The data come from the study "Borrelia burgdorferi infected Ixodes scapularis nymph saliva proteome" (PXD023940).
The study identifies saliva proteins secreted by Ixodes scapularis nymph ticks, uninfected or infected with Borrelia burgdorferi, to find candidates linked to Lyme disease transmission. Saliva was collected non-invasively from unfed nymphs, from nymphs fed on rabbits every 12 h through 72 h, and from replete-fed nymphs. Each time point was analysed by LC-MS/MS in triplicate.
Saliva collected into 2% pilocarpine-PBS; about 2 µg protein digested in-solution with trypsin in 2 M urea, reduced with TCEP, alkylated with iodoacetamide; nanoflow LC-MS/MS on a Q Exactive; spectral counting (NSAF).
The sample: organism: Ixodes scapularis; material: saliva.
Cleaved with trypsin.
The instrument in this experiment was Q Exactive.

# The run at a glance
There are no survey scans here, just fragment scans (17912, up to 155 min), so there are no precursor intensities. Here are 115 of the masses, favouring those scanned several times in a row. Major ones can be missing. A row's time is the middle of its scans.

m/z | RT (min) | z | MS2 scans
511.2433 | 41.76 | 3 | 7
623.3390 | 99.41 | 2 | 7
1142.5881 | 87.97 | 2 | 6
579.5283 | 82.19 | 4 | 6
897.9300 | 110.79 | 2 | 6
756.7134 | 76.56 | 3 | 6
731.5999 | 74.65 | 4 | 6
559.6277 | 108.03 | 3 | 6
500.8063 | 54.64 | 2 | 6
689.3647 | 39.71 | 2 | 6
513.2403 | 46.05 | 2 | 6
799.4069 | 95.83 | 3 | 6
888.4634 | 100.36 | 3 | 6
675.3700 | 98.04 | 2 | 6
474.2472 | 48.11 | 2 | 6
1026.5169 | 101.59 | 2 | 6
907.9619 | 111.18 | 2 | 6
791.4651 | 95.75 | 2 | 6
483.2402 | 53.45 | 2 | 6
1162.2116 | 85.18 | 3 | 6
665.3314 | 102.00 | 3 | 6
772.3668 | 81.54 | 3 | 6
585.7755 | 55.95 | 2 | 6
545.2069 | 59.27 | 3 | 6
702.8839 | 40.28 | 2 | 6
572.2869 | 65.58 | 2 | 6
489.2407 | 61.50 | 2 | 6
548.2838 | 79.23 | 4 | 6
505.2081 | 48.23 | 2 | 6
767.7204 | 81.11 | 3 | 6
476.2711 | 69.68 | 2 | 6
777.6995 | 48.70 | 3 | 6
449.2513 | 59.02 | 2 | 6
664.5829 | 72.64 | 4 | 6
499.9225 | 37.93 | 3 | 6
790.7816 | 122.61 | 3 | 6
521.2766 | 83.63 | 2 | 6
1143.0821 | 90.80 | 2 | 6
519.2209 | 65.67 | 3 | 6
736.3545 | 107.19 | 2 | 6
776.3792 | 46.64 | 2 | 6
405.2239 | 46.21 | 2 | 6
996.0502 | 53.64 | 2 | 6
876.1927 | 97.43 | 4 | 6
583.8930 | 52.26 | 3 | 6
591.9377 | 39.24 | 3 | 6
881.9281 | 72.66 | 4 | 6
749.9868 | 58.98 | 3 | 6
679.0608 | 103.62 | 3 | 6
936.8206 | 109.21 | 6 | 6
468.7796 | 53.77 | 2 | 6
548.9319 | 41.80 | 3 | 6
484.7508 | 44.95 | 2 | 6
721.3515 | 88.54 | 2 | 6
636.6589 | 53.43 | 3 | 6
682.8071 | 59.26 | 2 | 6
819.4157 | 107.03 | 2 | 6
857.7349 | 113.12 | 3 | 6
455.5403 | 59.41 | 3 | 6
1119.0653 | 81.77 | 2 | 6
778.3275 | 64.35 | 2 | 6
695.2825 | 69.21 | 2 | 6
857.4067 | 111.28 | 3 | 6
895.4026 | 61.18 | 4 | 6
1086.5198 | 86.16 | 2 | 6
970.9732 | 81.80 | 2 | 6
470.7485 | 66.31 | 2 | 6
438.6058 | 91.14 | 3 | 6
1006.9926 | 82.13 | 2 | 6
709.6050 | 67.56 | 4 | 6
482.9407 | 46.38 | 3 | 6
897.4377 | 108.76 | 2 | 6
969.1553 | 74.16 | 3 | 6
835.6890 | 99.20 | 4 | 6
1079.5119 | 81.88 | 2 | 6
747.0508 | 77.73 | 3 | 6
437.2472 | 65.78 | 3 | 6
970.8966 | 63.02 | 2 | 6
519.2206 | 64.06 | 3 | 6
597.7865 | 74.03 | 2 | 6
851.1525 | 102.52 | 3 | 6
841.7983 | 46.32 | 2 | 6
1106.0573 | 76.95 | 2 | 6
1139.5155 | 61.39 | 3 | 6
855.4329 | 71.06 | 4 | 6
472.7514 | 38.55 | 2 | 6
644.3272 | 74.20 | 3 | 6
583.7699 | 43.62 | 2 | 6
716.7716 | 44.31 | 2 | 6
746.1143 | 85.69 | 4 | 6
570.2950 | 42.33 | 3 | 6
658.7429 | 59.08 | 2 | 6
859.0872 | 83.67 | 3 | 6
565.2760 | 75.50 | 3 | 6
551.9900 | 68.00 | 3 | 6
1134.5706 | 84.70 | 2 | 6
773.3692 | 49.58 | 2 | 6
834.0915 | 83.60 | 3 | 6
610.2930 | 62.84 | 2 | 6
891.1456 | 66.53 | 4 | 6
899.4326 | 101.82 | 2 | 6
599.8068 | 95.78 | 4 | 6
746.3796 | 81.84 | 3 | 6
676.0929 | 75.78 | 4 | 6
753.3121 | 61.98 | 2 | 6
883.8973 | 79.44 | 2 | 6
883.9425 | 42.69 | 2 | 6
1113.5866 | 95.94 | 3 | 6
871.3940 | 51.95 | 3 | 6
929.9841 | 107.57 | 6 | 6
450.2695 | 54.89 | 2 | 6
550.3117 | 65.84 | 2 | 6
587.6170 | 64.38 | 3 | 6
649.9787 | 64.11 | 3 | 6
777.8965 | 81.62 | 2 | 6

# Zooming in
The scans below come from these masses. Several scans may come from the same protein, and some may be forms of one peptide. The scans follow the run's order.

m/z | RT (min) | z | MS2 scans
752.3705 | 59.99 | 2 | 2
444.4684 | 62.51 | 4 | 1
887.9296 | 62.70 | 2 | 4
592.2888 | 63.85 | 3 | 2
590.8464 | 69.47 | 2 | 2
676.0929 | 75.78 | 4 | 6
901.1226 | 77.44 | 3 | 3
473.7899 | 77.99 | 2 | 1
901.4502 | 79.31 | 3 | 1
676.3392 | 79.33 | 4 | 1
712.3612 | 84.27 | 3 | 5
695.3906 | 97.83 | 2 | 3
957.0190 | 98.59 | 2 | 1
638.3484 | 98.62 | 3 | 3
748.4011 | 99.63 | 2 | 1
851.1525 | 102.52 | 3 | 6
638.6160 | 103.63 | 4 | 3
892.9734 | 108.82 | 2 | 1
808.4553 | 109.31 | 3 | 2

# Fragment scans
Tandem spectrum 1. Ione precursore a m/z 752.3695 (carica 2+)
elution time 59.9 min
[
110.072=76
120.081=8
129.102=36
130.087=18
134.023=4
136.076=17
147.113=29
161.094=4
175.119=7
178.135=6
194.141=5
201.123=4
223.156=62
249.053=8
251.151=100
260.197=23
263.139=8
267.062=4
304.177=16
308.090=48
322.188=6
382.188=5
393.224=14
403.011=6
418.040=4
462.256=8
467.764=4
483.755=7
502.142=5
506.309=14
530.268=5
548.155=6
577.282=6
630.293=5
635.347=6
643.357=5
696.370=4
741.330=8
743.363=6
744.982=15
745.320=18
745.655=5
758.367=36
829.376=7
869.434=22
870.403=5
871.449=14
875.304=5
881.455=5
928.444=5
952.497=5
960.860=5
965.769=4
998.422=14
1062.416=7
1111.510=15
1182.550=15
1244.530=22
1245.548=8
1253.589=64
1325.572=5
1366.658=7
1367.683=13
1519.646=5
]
Top candidate: HLAALEYEDSDIK (prob. 99%)
Peaks accounted for: 110.072 -> Imm-H; 129.102 -> y1-H2O; 130.087 -> y1-NH3; 136.076 -> Imm-Y; 147.113 -> y1; 223.156 -> a2; 251.151 -> b2; 260.197 -> y2; 304.177 -> b3-H2O; 322.188 -> b3; 393.224 -> b4; 462.256 -> y4; 506.309 -> b5; 577.282 -> y5; 635.347 -> b6; 743.363 -> parent-H2O(2+); 998.422 -> y8; 1111.510 -> y9; 1182.550 -> y10; 1244.530 -> b11; 1253.589 -> y11; 1366.658 -> y12

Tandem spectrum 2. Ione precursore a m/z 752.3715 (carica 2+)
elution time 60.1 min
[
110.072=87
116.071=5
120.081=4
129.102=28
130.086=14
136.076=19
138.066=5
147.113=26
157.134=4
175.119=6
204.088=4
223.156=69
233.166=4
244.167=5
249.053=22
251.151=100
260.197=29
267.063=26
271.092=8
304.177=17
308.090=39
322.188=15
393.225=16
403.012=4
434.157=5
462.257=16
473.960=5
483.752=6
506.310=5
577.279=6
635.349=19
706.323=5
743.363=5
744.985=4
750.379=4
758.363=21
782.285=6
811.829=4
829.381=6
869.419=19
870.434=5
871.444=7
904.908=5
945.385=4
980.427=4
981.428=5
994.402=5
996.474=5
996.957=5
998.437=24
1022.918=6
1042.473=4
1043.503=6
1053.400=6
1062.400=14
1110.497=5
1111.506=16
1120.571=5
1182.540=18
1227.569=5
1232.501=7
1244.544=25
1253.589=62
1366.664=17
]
Same precursor as scan 1 and at about the same time. The peaks in common include that scan's y2, y4, y5, y8, y9, y10, y11 and y12.
Top candidate: HLAALEYEDSDIK (prob. 99%)
Peaks accounted for: 110.072 -> Imm-H; 129.102 -> y1-H2O; 130.086 -> y1-NH3; 136.076 -> Imm-Y; 147.113 -> y1; 223.156 -> a2; 251.151 -> b2; 260.197 -> y2; 304.177 -> b3-H2O; 322.188 -> b3; 393.225 -> b4; 462.257 -> y4; 506.310 -> b5; 577.279 -> y5; 635.349 -> b6; 706.323 -> y6; 743.363 -> parent-H2O(2+); 980.427 -> y8-H2O; 981.428 -> y8-H2O iso1; 998.437 -> y8; 1042.473 -> b9; 1111.506 -> y9; 1182.540 -> y10; 1244.544 -> b11; 1253.589 -> y11; 1366.664 -> y12

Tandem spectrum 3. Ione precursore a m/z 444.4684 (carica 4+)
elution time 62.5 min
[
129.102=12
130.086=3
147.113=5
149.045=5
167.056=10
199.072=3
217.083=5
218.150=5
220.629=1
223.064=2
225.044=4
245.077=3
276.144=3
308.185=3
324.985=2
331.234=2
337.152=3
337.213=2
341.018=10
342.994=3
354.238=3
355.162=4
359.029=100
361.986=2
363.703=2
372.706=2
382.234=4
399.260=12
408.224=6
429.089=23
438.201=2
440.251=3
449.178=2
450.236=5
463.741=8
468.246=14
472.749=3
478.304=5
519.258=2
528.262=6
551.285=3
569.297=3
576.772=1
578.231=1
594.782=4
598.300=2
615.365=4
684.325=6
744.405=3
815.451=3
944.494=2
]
Top candidate: EDKLTDEEAEHFLAK (prob. 99%)
Peaks accounted for: 129.102 -> y1-H2O; 130.086 -> y1-NH3; 147.113 -> y1; 217.083 -> a2; 218.150 -> y2; 245.077 -> b2; 308.185 -> y5(2+); 331.234 -> y3; 355.162 -> b3-H2O; 363.703 -> y6-H2O(2+); 372.706 -> y6(2+); 408.224 -> y7(2+); 463.741 -> y8-H2O(2+); 468.246 -> b4-H2O; 472.749 -> y8(2+); 478.304 -> y4; 528.262 -> y9-H2O(2+); 569.297 -> b5-H2O; 594.782 -> y10(2+); 615.365 -> y5; 684.325 -> b6-H2O; 744.405 -> y6; 815.451 -> y7; 944.494 -> y8

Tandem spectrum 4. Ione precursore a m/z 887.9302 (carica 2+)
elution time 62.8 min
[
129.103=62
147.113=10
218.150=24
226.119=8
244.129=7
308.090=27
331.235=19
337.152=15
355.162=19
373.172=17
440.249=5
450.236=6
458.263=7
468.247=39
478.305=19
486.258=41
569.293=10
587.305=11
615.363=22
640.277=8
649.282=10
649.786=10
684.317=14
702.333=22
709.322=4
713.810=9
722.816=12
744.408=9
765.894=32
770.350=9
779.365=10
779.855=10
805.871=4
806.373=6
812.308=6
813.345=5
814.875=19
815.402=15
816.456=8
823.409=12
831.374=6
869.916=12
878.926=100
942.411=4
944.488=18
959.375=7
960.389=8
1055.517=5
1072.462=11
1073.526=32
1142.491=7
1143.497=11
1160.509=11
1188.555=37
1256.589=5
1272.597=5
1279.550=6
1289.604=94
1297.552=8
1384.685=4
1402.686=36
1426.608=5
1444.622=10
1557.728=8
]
Same neutral mass as scan 3, at another charge and at about the same time. Shared peaks include that scan's y1, y2, y3, y4, y5, y6 and y8.
Top candidate: EDKLTDEEAEHFLAK (prob. 99%)
Peaks accounted for: 129.103 -> y1-H2O; 147.113 -> y1; 218.150 -> y2; 244.129 -> internal DK; 331.235 -> y3; 355.162 -> b3-H2O; 373.172 -> b3; 458.263 -> a4; 468.247 -> b4-H2O; 478.305 -> y4; 486.258 -> b4; 569.293 -> b5-H2O; 587.305 -> b5; 615.363 -> y5; 640.277 -> b11-H2O(2+); 649.282 -> b11(2+); 649.786 -> b11(2+) iso1; 684.317 -> b6-H2O; 702.333 -> b6; 713.810 -> b12-H2O(2+); 722.816 -> b12(2+); 744.408 -> y6; 765.894 -> y13(2+); 770.350 -> b13-H2O(2+); 779.365 -> b13(2+); 805.871 -> b14-H2O(2+); 806.373 -> b14-NH3(2+); 814.875 -> b14(2+); 823.409 -> y14(2+); 831.374 -> b7; 878.926 -> parent-H2O(2+); 942.411 -> b8-H2O; 944.488 -> y8; 1055.517 -> y9-H2O; 1073.526 -> y9; 1142.491 -> b10-H2O; 1160.509 -> b10; 1188.555 -> y10; 1279.550 -> b11-H2O; 1289.604 -> y11; 1297.552 -> b11; 1384.685 -> y12-H2O; 1402.686 -> y12; 1426.608 -> b12-H2O; 1444.622 -> b12

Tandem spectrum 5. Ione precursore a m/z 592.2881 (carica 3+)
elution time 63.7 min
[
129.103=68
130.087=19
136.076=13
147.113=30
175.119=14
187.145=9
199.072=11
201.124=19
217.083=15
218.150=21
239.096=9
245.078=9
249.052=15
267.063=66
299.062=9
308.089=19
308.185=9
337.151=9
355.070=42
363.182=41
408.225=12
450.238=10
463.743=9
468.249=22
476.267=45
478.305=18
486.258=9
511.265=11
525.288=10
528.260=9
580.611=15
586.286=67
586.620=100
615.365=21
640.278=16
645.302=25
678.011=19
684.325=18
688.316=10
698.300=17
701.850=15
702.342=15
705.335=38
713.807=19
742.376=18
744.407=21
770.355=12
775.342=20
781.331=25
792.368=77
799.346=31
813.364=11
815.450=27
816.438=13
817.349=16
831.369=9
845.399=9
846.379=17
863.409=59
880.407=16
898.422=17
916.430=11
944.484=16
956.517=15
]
The same neutral mass as scan 3, at another charge. The peaks in common include scan 3's y2, y4, y5, y5(2+), y6, y7, y7(2+) and y8.
Top candidate: EDKLTDEEAEHFLAK (prob. 99%)
Peaks accounted for: 129.103 -> y1-H2O; 130.087 -> y1-NH3; 147.113 -> y1; 201.124 -> y2-NH3; 217.083 -> a2; 218.150 -> y2; 245.078 -> b2; 308.185 -> y5(2+); 408.225 -> y7(2+); 463.743 -> y8-H2O(2+); 468.249 -> b4-H2O; 478.305 -> y4; 486.258 -> b4; 528.260 -> y9-H2O(2+); 586.286 -> parent-H2O(3+); 586.620 -> parent-NH3(3+); 615.365 -> y5; 640.278 -> b11-H2O(2+); 645.302 -> y11(2+); 684.325 -> b6-H2O; 701.850 -> y12(2+); 713.807 -> b12-H2O(2+); 744.407 -> y6; 770.355 -> b13-H2O(2+); 813.364 -> b7-H2O; 815.450 -> y7; 831.369 -> b7; 944.484 -> y8

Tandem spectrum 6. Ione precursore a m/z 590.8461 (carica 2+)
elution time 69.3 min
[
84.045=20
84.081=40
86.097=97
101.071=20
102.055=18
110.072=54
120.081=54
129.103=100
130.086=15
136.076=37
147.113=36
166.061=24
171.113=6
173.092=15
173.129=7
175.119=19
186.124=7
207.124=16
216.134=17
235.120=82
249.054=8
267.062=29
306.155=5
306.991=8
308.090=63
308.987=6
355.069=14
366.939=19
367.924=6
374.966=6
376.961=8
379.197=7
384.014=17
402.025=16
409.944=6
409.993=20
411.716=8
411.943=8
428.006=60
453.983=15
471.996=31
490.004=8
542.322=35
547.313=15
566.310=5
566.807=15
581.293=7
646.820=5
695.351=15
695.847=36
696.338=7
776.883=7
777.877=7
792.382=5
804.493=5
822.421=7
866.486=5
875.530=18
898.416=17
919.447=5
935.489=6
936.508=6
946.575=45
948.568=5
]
Top candidate: PHAAFGLQLVK (prob. 99%)
Peaks accounted for: 84.045 -> Imm-Q-NH3; 84.081 -> Imm-K-NH3; 86.097 -> Imm-L/I; 101.071 -> Imm-Q; 110.072 -> Imm-H; 120.081 -> Imm-F; 129.103 -> y1-H2O; 130.086 -> y1-NH3; 147.113 -> y1; 207.124 -> a2; 235.120 -> b2; 306.155 -> b3; 411.716 -> b8(2+); 542.322 -> y10(2+); 581.293 -> b6; 804.493 -> y7; 822.421 -> b8; 875.530 -> y8; 946.575 -> y9

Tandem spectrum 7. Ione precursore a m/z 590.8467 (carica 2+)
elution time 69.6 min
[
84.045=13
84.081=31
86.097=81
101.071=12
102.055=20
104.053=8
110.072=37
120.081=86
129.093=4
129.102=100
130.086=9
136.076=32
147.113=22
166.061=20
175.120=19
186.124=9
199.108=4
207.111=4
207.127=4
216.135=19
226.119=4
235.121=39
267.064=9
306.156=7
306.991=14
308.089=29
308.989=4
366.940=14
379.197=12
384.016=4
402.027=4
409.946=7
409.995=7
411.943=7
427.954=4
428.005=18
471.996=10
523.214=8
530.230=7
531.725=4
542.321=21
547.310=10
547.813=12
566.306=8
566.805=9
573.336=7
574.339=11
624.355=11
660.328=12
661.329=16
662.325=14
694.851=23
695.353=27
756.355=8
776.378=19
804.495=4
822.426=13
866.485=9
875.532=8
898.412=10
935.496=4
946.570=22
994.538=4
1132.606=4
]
Same precursor as scan 6 and at about the same time. The peaks in common include that scan's b2, b3, b8, y1, y7, y8, y9 and y10(2+).
Top candidate: PHAAFGLQLVK (prob. 99%)
Peaks accounted for: 84.045 -> Imm-Q-NH3; 84.081 -> Imm-K-NH3; 86.097 -> Imm-L/I; 101.071 -> Imm-Q; 110.072 -> Imm-H; 120.081 -> Imm-F; 129.102 -> y1-H2O; 130.086 -> y1-NH3; 147.113 -> y1; 207.127 -> a2; 235.121 -> b2; 306.156 -> b3; 542.321 -> y10(2+); 804.495 -> y7; 822.426 -> b8; 875.532 -> y8; 946.570 -> y9

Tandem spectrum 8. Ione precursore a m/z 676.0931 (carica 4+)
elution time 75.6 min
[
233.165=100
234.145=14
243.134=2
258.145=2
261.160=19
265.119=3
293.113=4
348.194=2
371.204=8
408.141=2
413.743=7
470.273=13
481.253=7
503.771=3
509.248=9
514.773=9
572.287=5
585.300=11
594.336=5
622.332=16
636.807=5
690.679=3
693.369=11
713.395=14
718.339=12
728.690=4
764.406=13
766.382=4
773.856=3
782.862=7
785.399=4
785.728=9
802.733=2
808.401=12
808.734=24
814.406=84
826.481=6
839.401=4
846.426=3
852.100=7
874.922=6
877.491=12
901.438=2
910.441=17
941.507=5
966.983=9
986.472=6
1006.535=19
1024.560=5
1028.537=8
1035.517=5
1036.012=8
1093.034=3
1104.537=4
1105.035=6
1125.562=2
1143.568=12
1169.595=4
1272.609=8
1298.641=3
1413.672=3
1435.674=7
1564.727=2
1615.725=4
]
Top candidate: FISGLNHLAALEYEDSDIKDVHSK (prob. 99%)
Peaks accounted for: 233.165 -> a2; 234.145 -> y2; 243.134 -> internal LE; 258.145 -> internal ISG; 261.160 -> b2; 265.119 -> internal EY-CO; 293.113 -> internal EY; 348.194 -> b3; 371.204 -> y3; 408.141 -> internal YED; 413.743 -> y7(2+); 470.273 -> y4; 514.773 -> y9(2+); 572.287 -> y10(2+); 585.300 -> y5; 636.807 -> y11(2+); 690.679 -> y18(3+); 713.395 -> y6; 718.339 -> y12(2+); 728.690 -> y19(3+); 766.382 -> y20(3+); 773.856 -> y13-H2O(2+); 782.862 -> y13(2+); 785.399 -> y21(3+); 785.728 -> y21(3+) iso1; 814.406 -> y22(3+); 826.481 -> y7; 839.401 -> y14(2+); 852.100 -> y23(3+); 874.922 -> y15(2+); 901.438 -> y16-H2O(2+); 910.441 -> y16(2+); 941.507 -> y8; 966.983 -> y17(2+); 986.472 -> b18-NH3(2+); 1024.560 -> b10; 1028.537 -> y9; 1035.517 -> y18(2+); 1036.012 -> y18(2+) iso1; 1125.562 -> y10-H2O; 1143.568 -> y10; 1272.609 -> y11; 1435.674 -> y12; 1564.727 -> y13

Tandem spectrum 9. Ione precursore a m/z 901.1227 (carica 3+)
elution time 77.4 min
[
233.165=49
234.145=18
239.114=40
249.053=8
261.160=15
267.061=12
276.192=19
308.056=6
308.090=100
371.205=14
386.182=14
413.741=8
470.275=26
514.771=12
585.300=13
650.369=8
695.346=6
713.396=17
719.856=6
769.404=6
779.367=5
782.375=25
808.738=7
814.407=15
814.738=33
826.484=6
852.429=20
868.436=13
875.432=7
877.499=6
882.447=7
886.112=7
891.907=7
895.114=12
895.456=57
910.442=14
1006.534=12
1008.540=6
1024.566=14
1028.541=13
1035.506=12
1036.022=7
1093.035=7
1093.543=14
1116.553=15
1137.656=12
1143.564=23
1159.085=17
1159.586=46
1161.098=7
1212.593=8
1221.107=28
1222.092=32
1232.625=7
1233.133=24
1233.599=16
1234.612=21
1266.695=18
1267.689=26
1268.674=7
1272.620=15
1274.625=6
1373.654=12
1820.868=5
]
Same neutral mass as scan 8, at another charge, but 2 min later. Recurring here: that scan's y7(2+), y9, y9(2+), y10, y11, y16(2+), y18(2+) and y22(3+).
Top candidate: FISGLNHLAALEYEDSDIKDVHSK (prob. 99%)
Peaks accounted for: 233.165 -> a2; 234.145 -> y2; 261.160 -> b2; 371.205 -> y3; 413.741 -> y7(2+); 470.275 -> y4; 514.771 -> y9(2+); 585.300 -> y5; 713.396 -> y6; 769.404 -> b7; 814.407 -> y22(3+); 814.738 -> y22(3+) iso1; 826.484 -> y7; 895.114 -> parent-H2O(3+); 895.456 -> parent-NH3(3+); 910.442 -> y16(2+); 1006.534 -> b10-H2O; 1024.566 -> b10; 1028.541 -> y9; 1035.506 -> y18(2+); 1116.553 -> b20(2+); 1137.656 -> b11; 1143.564 -> y10; 1212.593 -> y22-NH3(2+); 1221.107 -> y22(2+); 1234.612 -> b22(2+); 1266.695 -> b12; 1267.689 -> b12 iso1; 1272.620 -> y11

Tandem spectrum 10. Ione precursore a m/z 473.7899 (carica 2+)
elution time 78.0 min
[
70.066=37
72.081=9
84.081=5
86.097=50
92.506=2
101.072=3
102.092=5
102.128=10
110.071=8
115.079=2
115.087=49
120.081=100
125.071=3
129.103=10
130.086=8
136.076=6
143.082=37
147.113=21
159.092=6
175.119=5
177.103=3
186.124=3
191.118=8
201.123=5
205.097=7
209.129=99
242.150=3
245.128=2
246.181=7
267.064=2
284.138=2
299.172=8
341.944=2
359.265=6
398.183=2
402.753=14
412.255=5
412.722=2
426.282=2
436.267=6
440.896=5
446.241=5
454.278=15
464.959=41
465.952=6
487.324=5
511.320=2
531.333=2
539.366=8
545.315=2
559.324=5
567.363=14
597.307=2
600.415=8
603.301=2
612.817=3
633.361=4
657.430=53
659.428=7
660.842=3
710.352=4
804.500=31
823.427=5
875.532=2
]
Against scan 6, this peptide measures about 234.11 Da lighter. The peaks in common include scan 6's y1, y7 and y8.
Top candidate: AAFGLQLVK (prob. 99%)
Peaks accounted for: 72.081 -> Imm-V; 84.081 -> Imm-K-NH3; 86.097 -> Imm-L/I; 101.072 -> Imm-Q; 115.087 -> a2; 120.081 -> Imm-F; 125.071 -> b2-H2O; 129.103 -> y1-H2O; 130.086 -> y1-NH3; 143.082 -> b2; 147.113 -> y1; 177.103 -> internal FG-CO; 205.097 -> internal FG; 242.150 -> internal LQ; 246.181 -> y2; 299.172 -> internal GLQ; 359.265 -> y3; 402.753 -> y7(2+); 412.255 -> internal GLQL; 446.241 -> internal FGLQ; 487.324 -> y4; 600.415 -> y5; 657.430 -> y6; 804.500 -> y7; 875.532 -> y8

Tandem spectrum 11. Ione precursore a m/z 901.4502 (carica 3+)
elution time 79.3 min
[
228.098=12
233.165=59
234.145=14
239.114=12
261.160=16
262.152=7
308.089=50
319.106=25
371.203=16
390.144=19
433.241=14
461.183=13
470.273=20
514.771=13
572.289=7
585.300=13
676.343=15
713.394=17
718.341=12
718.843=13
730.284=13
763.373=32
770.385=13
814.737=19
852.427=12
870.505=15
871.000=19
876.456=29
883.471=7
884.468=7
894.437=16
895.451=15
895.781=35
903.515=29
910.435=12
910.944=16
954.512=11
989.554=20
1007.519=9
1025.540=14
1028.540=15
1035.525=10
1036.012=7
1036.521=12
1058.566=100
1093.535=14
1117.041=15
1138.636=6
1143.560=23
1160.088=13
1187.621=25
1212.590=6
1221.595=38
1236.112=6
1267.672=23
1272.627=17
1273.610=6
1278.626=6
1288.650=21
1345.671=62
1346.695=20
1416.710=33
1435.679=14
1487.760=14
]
Against scan 9, this peptide measures about 0.98 Da heavier. The peaks in common include scan 9's y5, y6, y9, y9(2+), y10, y11, y16(2+) and y18(2+). Shifted by that mass, divided by the ion's charge: that scan's b7 to 770.385, b10 to 1025.540, b11 to 1138.636, b12 to 1267.672, b20(2+) to 1117.041.
Top candidate: FISGLN[+0.9840]HLAALEYEDSDIKDVHSK (prob. 90%)
Peaks accounted for: 233.165 -> a2; 234.145 -> y2; 261.160 -> b2; 371.203 -> y3; 470.273 -> y4; 514.771 -> y9(2+); 572.289 -> y10(2+); 585.300 -> y5; 713.394 -> y6; 718.341 -> y12(2+); 718.843 -> y12(2+) iso1; 770.385 -> b7; 814.737 -> y22(3+); 852.427 -> y23(3+); 883.471 -> b8; 884.468 -> b8 iso1; 895.451 -> parent-H2O(3+); 895.781 -> parent-NH3(3+); 910.435 -> y16(2+); 910.944 -> y16(2+) iso1; 954.512 -> b9; 1007.519 -> b10-H2O; 1025.540 -> b10; 1028.540 -> y9; 1035.525 -> y18(2+); 1117.041 -> b20(2+); 1138.636 -> b11; 1143.560 -> y10; 1212.590 -> y22-H2O(2+); 1221.595 -> y22(2+); 1267.672 -> b12; 1272.627 -> y11; 1278.626 -> b23(2+); 1435.679 -> y12

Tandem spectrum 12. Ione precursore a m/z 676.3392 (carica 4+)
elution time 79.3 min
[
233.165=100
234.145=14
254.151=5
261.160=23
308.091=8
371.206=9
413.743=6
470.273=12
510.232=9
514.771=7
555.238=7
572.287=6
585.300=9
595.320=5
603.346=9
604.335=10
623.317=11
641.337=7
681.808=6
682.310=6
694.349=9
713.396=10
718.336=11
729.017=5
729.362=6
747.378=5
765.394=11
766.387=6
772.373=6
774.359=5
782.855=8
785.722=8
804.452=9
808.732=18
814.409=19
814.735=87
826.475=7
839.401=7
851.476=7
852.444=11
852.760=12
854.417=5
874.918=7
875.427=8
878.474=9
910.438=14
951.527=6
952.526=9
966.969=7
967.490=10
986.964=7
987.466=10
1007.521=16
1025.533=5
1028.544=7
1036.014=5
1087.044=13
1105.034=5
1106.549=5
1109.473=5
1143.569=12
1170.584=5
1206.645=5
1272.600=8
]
The same neutral mass as scan 11, in a different charge state and at about the same time. Shared peaks include scan 11's y9, y9(2+), y10, y10(2+), y11, y12(2+), y16(2+) and y22(3+).
Top candidate: FISGLN[+0.9840]HLAALEYEDSDIKDVHSK (prob. 90%)
Peaks accounted for: 233.165 -> a2; 234.145 -> y2; 261.160 -> b2; 371.206 -> y3; 413.743 -> y7(2+); 470.273 -> y4; 514.771 -> y9(2+); 572.287 -> y10(2+); 585.300 -> y5; 713.396 -> y6; 718.336 -> y12(2+); 729.017 -> y19(3+); 774.359 -> y13-NH3(2+); 782.855 -> y13(2+); 785.722 -> y21(3+); 814.735 -> y22(3+); 826.475 -> y7; 839.401 -> y14(2+); 852.760 -> b23(3+); 874.918 -> y15(2+); 875.427 -> y15(2+) iso1; 910.438 -> y16(2+); 966.969 -> y17(2+); 986.964 -> b18-NH3(2+); 987.466 -> b18-NH3(2+) iso1; 1007.521 -> b10-H2O; 1025.533 -> b10; 1028.544 -> y9; 1143.569 -> y10; 1272.600 -> y11

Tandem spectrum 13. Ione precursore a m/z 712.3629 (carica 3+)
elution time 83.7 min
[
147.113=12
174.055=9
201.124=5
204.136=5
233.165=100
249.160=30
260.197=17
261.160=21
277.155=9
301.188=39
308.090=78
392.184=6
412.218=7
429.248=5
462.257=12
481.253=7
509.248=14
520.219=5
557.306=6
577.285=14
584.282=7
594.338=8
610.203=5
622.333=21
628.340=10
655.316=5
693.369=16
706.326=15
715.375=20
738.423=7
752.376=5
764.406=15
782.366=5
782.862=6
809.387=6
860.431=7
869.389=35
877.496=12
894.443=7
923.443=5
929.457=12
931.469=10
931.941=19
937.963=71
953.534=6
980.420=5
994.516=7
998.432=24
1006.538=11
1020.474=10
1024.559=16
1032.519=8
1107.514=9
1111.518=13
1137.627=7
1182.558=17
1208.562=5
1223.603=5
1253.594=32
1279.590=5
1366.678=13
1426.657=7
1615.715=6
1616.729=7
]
Against scan 8, the neutral mass is about 566.28 Da lighter. Shared peaks include scan 8's b2 and b10. Shifted by that mass: scan 8's y6 to 147.113 (y1 here), y7 to 260.197 (y2 here), y9 to 462.257 (y4 here), y10 to 577.285 (y5 here), y11 to 706.326 (y6 here).
Top candidate: FISGLNHLAALEYEDSDIK (prob. 99%)
Peaks accounted for: 147.113 -> y1; 201.124 -> internal IS; 233.165 -> a2; 260.197 -> y2; 261.160 -> b2; 462.257 -> y4; 577.285 -> y5; 706.326 -> y6; 715.375 -> b13(2+); 752.376 -> y13(2+); 809.387 -> y14(2+); 869.389 -> y7; 894.443 -> y16(2+); 929.457 -> y17-NH3(2+); 937.963 -> y17(2+); 980.420 -> y8-H2O; 998.432 -> y8; 1024.559 -> b10; 1111.518 -> y9; 1182.558 -> y10; 1253.594 -> y11; 1366.678 -> y12

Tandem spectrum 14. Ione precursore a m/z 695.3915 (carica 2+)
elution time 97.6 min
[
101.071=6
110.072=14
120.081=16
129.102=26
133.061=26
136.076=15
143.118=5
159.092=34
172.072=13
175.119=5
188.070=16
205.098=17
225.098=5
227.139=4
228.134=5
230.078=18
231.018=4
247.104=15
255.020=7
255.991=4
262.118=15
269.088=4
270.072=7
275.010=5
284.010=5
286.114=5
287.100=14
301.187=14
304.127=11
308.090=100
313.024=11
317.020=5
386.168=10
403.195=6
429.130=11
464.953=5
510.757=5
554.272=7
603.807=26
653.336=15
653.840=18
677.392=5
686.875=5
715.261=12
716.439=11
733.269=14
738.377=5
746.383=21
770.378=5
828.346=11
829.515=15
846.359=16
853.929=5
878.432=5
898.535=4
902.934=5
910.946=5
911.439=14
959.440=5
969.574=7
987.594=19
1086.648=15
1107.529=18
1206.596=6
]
Top candidate: KVFLDLLSAVGNN (prob. 99%)
Peaks accounted for: 120.081 -> Imm-F; 133.061 -> y1; 228.134 -> internal AVG; 230.078 -> y2-NH3; 247.104 -> y2; 286.114 -> y3-H2O; 287.100 -> y3-NH3; 304.127 -> y3; 386.168 -> y4-NH3; 403.195 -> y4; 686.875 -> parent-NH3(2+); 716.439 -> b6; 829.515 -> b7; 898.535 -> b8-H2O; 969.574 -> b9-H2O; 987.594 -> b9; 1086.648 -> b10

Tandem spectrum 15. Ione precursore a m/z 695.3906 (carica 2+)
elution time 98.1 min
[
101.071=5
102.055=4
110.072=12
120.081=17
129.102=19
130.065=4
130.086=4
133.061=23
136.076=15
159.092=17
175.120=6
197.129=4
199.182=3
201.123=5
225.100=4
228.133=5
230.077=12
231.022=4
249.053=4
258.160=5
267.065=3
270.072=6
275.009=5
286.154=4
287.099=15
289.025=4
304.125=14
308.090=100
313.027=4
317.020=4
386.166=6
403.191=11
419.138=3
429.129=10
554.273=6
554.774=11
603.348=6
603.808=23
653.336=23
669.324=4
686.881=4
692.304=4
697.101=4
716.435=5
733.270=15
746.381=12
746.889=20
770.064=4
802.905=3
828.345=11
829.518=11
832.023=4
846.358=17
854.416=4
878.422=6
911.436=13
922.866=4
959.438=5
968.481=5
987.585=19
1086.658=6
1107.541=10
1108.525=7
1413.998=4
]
The same precursor as scan 14. Shared peaks include scan 14's b6, b7, b9, b10, y1, y3 and y4.
Top candidate: KVFLDLLSAVGNN (prob. 99%)
Peaks accounted for: 120.081 -> Imm-F; 133.061 -> y1; 228.133 -> internal AVG; 230.077 -> y2-NH3; 287.099 -> y3-NH3; 304.125 -> y3; 386.166 -> y4-NH3; 403.191 -> y4; 603.348 -> b5; 686.881 -> parent-NH3(2+); 716.435 -> b6; 829.518 -> b7; 987.585 -> b9; 1086.658 -> b10

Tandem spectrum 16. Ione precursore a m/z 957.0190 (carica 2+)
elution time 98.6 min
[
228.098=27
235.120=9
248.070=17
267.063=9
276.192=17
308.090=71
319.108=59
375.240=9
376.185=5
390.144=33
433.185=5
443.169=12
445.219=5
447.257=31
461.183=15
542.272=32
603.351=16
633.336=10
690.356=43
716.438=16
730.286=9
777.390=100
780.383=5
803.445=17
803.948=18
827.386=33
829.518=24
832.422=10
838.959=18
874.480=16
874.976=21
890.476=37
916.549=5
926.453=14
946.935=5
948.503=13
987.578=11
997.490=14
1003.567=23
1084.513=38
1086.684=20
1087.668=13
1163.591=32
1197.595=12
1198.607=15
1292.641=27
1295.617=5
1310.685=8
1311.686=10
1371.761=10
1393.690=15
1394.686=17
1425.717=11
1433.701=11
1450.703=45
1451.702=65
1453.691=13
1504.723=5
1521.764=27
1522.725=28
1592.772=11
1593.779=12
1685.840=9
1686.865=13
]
Compared with scan 14, this peptide measures about 523.26 Da heavier. Recurring here: scan 14's b6, b7 and b9. Moved by the same mass: scan 14's y3 to 827.386 (y8 here), y4 to 926.453 (y9 here).
Top candidate: KVFLDLLSAVGNNPHAAF (prob. 99%)
Peaks accounted for: 375.240 -> b3; 376.185 -> internal FLD; 445.219 -> y4; 542.272 -> y5; 603.351 -> b5; 716.438 -> b6; 803.445 -> b15(2+); 803.948 -> b15(2+) iso1; 827.386 -> y8; 829.518 -> b7; 838.959 -> b16(2+); 874.480 -> b17(2+); 874.976 -> b17(2+) iso1; 916.549 -> b8; 926.453 -> y9; 948.503 -> parent-NH3(2+); 987.578 -> b9; 997.490 -> y10; 1084.513 -> y11; 1197.595 -> y12; 1198.607 -> y12 iso1; 1310.685 -> y13; 1311.686 -> y13 iso1; 1371.761 -> b13; 1425.717 -> y14; 1521.764 -> y15-NH3; 1685.840 -> y16

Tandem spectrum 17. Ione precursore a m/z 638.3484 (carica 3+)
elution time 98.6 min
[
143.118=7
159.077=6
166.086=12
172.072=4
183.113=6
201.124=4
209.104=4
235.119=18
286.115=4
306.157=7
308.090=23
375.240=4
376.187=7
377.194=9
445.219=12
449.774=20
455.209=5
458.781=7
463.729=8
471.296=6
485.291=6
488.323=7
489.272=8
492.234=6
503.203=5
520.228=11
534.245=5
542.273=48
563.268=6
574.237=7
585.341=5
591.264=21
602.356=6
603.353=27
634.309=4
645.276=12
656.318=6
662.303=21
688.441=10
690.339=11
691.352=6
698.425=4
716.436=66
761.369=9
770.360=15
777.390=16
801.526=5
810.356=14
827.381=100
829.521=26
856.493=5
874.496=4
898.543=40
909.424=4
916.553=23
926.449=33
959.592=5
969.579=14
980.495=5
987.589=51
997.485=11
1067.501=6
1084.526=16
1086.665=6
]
The same neutral mass as scan 16, in a different charge state and at about the same time. The peaks in common include that scan's b8, b9, y4, y5, y8, y9, y10 and y11.
Top candidate: KVFLDLLSAVGNNPHAAF (prob. 99%)
Peaks accounted for: 159.077 -> internal SA; 166.086 -> y1; 172.072 -> internal GN; 183.113 -> internal LS-H2O; 201.124 -> internal LS; 209.104 -> internal HA; 235.119 -> internal PH; 286.115 -> internal GNN; 306.157 -> internal PHA; 375.240 -> b3; 376.187 -> internal FLD; 377.194 -> internal PHAA; 445.219 -> y4; 449.774 -> b8-H2O(2+); 458.781 -> b8(2+); 463.729 -> y9(2+); 471.296 -> b4-NH3; 485.291 -> b9-H2O(2+); 488.323 -> b4; 489.272 -> internal FLDL; 534.245 -> y11-NH3(2+); 542.273 -> y5; 585.341 -> b5-H2O; 603.353 -> b5; 656.318 -> y6; 688.441 -> a6; 698.425 -> b6-H2O; 716.436 -> b6; 770.360 -> y7; 801.526 -> a7; 810.356 -> y8-NH3; 827.381 -> y8; 829.521 -> b7; 898.543 -> b8-H2O; 909.424 -> y9-NH3; 916.553 -> b8; 926.449 -> y9; 959.592 -> a9; 969.579 -> b9-H2O; 987.589 -> b9; 997.485 -> y10; 1067.501 -> y11-NH3; 1084.526 -> y11; 1086.665 -> b10

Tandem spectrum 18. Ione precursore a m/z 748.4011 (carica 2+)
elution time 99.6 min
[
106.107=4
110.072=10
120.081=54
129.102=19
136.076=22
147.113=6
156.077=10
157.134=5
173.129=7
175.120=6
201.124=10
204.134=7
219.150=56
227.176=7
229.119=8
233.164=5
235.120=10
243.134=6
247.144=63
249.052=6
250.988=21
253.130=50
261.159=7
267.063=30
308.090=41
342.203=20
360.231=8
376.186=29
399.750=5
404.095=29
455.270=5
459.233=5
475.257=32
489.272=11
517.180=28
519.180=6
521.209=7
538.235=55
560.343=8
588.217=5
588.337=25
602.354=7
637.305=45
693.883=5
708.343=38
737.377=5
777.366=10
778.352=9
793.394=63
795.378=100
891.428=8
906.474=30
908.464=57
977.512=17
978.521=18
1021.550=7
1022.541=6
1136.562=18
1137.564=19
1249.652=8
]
Top candidate: VFLDLLSAVGNNPH (prob. 99%)
Peaks accounted for: 110.072 -> Imm-H; 120.081 -> Imm-F; 156.077 -> y1; 173.129 -> internal LS-CO; 201.124 -> internal LS; 219.150 -> a2; 227.176 -> internal LL; 229.119 -> internal LD; 233.164 -> internal FL-CO; 235.120 -> y2-H2O; 247.144 -> b2; 253.130 -> y2; 261.159 -> internal FL; 342.203 -> internal LDL; 360.231 -> b3; 376.186 -> internal FLD; 475.257 -> b4; 489.272 -> internal FLDL; 521.209 -> y5-NH3; 538.235 -> y5; 560.343 -> a5; 588.337 -> b5; 637.305 -> y6; 708.343 -> y7; 777.366 -> y8-H2O; 778.352 -> y8-NH3; 795.378 -> y8; 891.428 -> y9-NH3; 908.464 -> y9; 1021.550 -> y10; 1136.562 -> y11; 1137.564 -> y11 iso1; 1249.652 -> y12

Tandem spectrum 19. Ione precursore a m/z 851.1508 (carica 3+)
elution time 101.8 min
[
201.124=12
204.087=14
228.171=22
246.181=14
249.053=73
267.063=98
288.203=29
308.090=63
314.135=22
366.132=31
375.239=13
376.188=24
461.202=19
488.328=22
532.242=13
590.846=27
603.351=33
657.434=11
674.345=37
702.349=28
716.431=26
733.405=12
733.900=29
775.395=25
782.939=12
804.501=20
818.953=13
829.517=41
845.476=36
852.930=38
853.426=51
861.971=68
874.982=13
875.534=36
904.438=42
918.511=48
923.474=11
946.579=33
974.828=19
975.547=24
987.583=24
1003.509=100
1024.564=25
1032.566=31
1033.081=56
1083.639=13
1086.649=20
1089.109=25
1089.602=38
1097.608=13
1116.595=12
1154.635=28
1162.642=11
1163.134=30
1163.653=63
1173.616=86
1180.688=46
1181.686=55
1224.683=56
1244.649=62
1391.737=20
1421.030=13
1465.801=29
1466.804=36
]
Relative to scan 16, this peptide measures about 638.41 Da heavier. Recurring here: that scan's b3, b5, b6, b7 and b9. Moved by the same mass: that scan's y4 to 1083.639 (y10 here), y5 to 1180.688 (y11 here), y8 to 1465.801 (y14 here).
Top candidate: KVFLDLLSAVGNNPHAAFGLQLVK (prob. 99%)
Peaks accounted for: 201.124 -> internal LS; 228.171 -> b2; 246.181 -> y2; 375.239 -> b3; 376.188 -> internal FLD; 488.328 -> b4; 590.846 -> y11(2+); 603.351 -> b5; 657.434 -> y6; 716.431 -> b6; 733.405 -> y14(2+); 782.939 -> y15(2+); 804.501 -> y7; 829.517 -> b7; 845.476 -> parent-NH3(3+); 861.971 -> y17(2+); 875.534 -> y8; 918.511 -> y18(2+); 946.579 -> y9; 987.583 -> b9; 1024.564 -> b20-NH3(2+); 1032.566 -> y20(2+); 1033.081 -> b20(2+); 1083.639 -> y10; 1086.649 -> b10; 1089.109 -> y21(2+); 1089.602 -> y21(2+) iso1; 1162.642 -> y22(2+); 1163.134 -> y22(2+) iso1; 1163.653 -> y11-NH3; 1180.688 -> y11; 1181.686 -> y11 iso1; 1391.737 -> y13-NH3; 1465.801 -> y14; 1466.804 -> y14 iso1

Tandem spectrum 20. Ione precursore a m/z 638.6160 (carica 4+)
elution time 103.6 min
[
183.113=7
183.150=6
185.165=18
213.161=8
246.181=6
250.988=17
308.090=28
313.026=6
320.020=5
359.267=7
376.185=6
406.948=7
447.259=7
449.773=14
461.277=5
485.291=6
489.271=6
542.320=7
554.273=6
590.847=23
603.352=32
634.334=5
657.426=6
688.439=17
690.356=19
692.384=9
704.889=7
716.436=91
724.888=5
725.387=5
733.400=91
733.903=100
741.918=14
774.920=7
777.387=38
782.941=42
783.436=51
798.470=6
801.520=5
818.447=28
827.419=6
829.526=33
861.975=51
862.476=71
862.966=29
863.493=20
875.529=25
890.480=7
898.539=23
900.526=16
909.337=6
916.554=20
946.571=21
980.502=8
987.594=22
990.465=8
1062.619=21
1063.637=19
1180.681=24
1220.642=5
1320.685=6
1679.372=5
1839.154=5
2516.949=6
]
The same neutral mass as scan 19, in a different charge state, but 2 min later. The peaks in common include scan 19's y6, y8, y9, y11, y11(2+), y14(2+), y15(2+) and y17(2+).
Top candidate: KVFLDLLSAVGNNPHAAFGLQLVK (prob. 99%)
Peaks accounted for: 185.165 -> internal LV-CO; 213.161 -> internal LV; 246.181 -> y2; 359.267 -> y3; 376.185 -> internal FLD; 449.773 -> b8-H2O(2+); 485.291 -> b9-H2O(2+); 489.271 -> y14(3+); 542.320 -> y10(2+); 590.847 -> y11(2+); 603.352 -> b5; 657.426 -> y6; 688.439 -> a6; 704.889 -> y13(2+); 716.436 -> b6; 724.888 -> y14-NH3(2+); 725.387 -> y14-NH3(2+) iso1; 733.400 -> y14(2+); 733.903 -> y14(2+) iso1; 782.941 -> y15(2+); 783.436 -> y15(2+) iso1; 801.520 -> a7; 818.447 -> y16(2+); 829.526 -> b7; 861.975 -> y17(2+); 862.476 -> y17(2+) iso1; 875.529 -> y8; 898.539 -> b8-H2O; 916.554 -> b8; 946.571 -> y9; 987.594 -> b9; 1180.681 -> y11

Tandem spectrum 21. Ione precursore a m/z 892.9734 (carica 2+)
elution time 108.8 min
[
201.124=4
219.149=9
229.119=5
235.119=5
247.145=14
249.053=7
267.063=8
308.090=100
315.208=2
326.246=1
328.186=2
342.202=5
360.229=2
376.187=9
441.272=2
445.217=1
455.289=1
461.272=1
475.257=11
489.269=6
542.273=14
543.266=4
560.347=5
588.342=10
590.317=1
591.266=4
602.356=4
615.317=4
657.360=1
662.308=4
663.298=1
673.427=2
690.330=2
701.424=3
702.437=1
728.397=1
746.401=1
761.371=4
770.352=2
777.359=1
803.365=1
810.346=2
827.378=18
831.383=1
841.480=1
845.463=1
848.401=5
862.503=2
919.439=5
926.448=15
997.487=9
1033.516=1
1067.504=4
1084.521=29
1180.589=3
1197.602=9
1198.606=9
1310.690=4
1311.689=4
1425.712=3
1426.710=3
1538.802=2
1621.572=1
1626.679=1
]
Compared with scan 17, this peptide measures about 128.09 Da lighter. Shared peaks include that scan's y4, y5, y7, y8, y9, y10 and y11. Shifted by that mass: that scan's b3 to 247.145 (b2 here), b4 to 360.229 (b3 here), b5 to 475.257 (b4 here), b6 to 588.342 (b5 here), b7 to 701.424 (b6 here).
Top candidate: VFLDLLSAVGNNPHAAF (prob. 99%)
Peaks accounted for: 201.124 -> internal LS; 219.149 -> a2; 229.119 -> internal LD; 235.119 -> internal PH; 247.145 -> b2; 342.202 -> internal LDL; 360.229 -> b3; 376.187 -> internal FLD; 445.217 -> y4; 455.289 -> internal LDLL; 475.257 -> b4; 489.269 -> internal FLDL; 542.273 -> y5; 560.347 -> a5; 588.342 -> b5; 673.427 -> a6; 701.424 -> b6; 770.352 -> y7; 810.346 -> y8-NH3; 827.378 -> y8; 841.480 -> b8-H2O; 926.448 -> y9; 997.487 -> y10; 1067.504 -> y11-NH3; 1084.521 -> y11; 1180.589 -> y12-NH3; 1197.602 -> y12; 1198.606 -> y12 iso1; 1310.690 -> y13; 1311.689 -> y13 iso1; 1425.712 -> y14; 1426.710 -> y14 iso1; 1538.802 -> y15

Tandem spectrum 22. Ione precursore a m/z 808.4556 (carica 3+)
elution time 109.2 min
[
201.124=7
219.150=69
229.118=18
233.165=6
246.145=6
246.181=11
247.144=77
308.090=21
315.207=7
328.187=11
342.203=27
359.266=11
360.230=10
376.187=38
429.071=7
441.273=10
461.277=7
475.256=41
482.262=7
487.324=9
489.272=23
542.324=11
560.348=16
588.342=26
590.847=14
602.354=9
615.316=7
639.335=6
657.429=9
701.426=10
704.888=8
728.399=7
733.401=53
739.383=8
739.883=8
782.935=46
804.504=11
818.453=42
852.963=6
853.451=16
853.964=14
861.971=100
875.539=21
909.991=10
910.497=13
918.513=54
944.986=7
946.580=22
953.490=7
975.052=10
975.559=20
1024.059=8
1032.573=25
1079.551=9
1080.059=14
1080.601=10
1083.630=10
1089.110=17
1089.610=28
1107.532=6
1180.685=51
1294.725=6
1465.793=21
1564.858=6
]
Relative to scan 19, this peptide measures about 128.09 Da lighter. The peaks in common include scan 19's y11(2+), y14, y14(2+), y15(2+), y17(2+), y18(2+), y20(2+) and y21(2+). Shifted by that mass: that scan's b5 to 475.256 (b4 here), b6 to 588.342 (b5 here), b7 to 701.426 (b6 here).
Top candidate: VFLDLLSAVGNNPHAAFGLQLVK (prob. 99%)
Peaks accounted for: 201.124 -> internal LS; 219.150 -> a2; 229.118 -> internal LD; 246.181 -> y2; 247.144 -> b2; 342.203 -> internal LDL; 359.266 -> y3; 360.230 -> b3; 376.187 -> internal FLD; 475.256 -> b4; 487.324 -> y4; 489.272 -> internal FLDL; 542.324 -> y10(2+); 560.348 -> a5; 588.342 -> b5; 590.847 -> y11(2+); 657.429 -> y6; 701.426 -> b6; 704.888 -> y13(2+); 733.401 -> y14(2+); 782.935 -> y15(2+); 804.504 -> y7; 818.453 -> y16(2+); 852.963 -> y17-H2O(2+); 853.451 -> y17-NH3(2+); 861.971 -> y17(2+); 875.539 -> y8; 909.991 -> y18-NH3(2+); 910.497 -> y18-NH3(2+) iso1; 918.513 -> y18(2+); 946.580 -> y9; 975.052 -> y19(2+); 975.559 -> y19(2+) iso1; 1032.573 -> y20(2+); 1083.630 -> y10; 1089.110 -> y21(2+); 1089.610 -> y21(2+) iso1; 1180.685 -> y11; 1294.725 -> y12; 1465.793 -> y14; 1564.858 -> y15

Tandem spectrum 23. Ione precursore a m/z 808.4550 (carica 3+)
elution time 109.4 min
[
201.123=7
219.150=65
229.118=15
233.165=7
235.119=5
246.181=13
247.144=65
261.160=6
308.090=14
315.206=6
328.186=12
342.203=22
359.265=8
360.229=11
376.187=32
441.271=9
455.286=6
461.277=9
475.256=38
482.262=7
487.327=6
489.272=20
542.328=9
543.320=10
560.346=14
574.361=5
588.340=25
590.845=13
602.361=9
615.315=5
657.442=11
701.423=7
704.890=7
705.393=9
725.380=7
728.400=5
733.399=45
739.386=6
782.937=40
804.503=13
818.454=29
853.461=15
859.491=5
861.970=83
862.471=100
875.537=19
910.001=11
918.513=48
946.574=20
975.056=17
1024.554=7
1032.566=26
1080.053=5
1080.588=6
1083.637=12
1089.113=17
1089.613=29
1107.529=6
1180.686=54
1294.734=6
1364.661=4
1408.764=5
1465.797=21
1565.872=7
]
Same precursor as scan 22 and at about the same time. Recurring here: scan 22's y14(2+), y15(2+), y16(2+), y17(2+), y18(2+), y19(2+), y20(2+) and y21(2+).
Top candidate: VFLDLLSAVGNNPHAAFGLQLVK (prob. 99%)
Peaks accounted for: 201.123 -> internal LS; 219.150 -> a2; 229.118 -> internal LD; 233.165 -> internal FL-CO; 235.119 -> internal PH; 246.181 -> y2; 247.144 -> b2; 261.160 -> internal FL; 342.203 -> internal LDL; 359.265 -> y3; 360.229 -> b3; 376.187 -> internal FLD; 455.286 -> internal LDLL; 475.256 -> b4; 487.327 -> y4; 489.272 -> internal FLDL; 560.346 -> a5; 588.340 -> b5; 590.845 -> y11(2+); 701.423 -> b6; 704.890 -> y13(2+); 705.393 -> y13(2+) iso1; 733.399 -> y14(2+); 739.386 -> b14(2+); 782.937 -> y15(2+); 804.503 -> y7; 818.454 -> y16(2+); 853.461 -> y17-NH3(2+); 859.491 -> b8; 861.970 -> y17(2+); 862.471 -> y17(2+) iso1; 875.537 -> y8; 910.001 -> y18-NH3(2+); 918.513 -> y18(2+); 946.574 -> y9; 975.056 -> y19(2+); 1032.566 -> y20(2+); 1080.588 -> b21-H2O(2+); 1083.637 -> y10; 1089.113 -> y21(2+); 1089.613 -> y21(2+) iso1; 1180.686 -> y11; 1294.734 -> y12; 1408.764 -> y13; 1465.797 -> y14

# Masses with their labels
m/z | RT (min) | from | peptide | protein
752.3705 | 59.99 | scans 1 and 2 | HLAALEYEDSDIK | Putative vitellogenin-2 (A0A4D5RG15)
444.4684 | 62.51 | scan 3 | EDKLTDEEAEHFLAK | Putative vitellogenin-2 (A0A4D5RG15)
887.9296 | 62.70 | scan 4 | EDKLTDEEAEHFLAK | Putative vitellogenin-2 (A0A4D5RG15)
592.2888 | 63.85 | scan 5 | EDKLTDEEAEHFLAK | Putative vitellogenin-2 (A0A4D5RG15)
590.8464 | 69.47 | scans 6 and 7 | PHAAFGLQLVK | Putative vitellogenin-2 (A0A4D5RG15)
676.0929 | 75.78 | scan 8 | FISGLNHLAALEYEDSDIKDVHSK | Putative vitellogenin-2 (A0A4D5RG15)
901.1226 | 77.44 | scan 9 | FISGLNHLAALEYEDSDIKDVHSK | Putative vitellogenin-2 (A0A4D5RG15)
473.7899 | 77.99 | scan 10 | AAFGLQLVK | Putative vitellogenin-2 (A0A4D5RG15)
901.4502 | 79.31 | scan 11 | FISGLN[+0.9840]HLAALEYEDSDIKDVHSK | Putative vitellogenin-2 (A0A4D5RG15)
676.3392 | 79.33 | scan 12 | FISGLN[+0.9840]HLAALEYEDSDIKDVHSK | Putative vitellogenin-2 (A0A4D5RG15)
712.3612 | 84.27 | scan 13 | FISGLNHLAALEYEDSDIK | Putative vitellogenin-2 (A0A4D5RG15)
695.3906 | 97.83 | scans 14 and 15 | KVFLDLLSAVGNN | Putative vitellogenin-2 (A0A4D5RG15)
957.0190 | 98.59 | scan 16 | KVFLDLLSAVGNNPHAAF | Putative vitellogenin-2 (A0A4D5RG15)
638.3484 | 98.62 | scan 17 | KVFLDLLSAVGNNPHAAF | Putative vitellogenin-2 (A0A4D5RG15)
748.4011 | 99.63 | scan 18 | VFLDLLSAVGNNPH | Putative vitellogenin-2 (A0A4D5RG15)
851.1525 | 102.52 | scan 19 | KVFLDLLSAVGNNPHAAFGLQLVK | Putative vitellogenin-2 (A0A4D5RG15)
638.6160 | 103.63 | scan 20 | KVFLDLLSAVGNNPHAAFGLQLVK | Putative vitellogenin-2 (A0A4D5RG15)
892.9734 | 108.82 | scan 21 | VFLDLLSAVGNNPHAAF | Putative vitellogenin-2 (A0A4D5RG15)
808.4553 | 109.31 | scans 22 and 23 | VFLDLLSAVGNNPHAAFGLQLVK | Putative vitellogenin-2 (A0A4D5RG15)

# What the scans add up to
- Scans 1, 2, 3, 4, 5, 6, 7, 8, 9, 10, 11, 12, 13, 14, 15, 16, 17, 18, 19, 20, 21, 22 and 23: 12 peptides of Putative vitellogenin-2 (A0A4D5RG15). These scans cover residues 319-342 and 385-423 of its 1537 residues.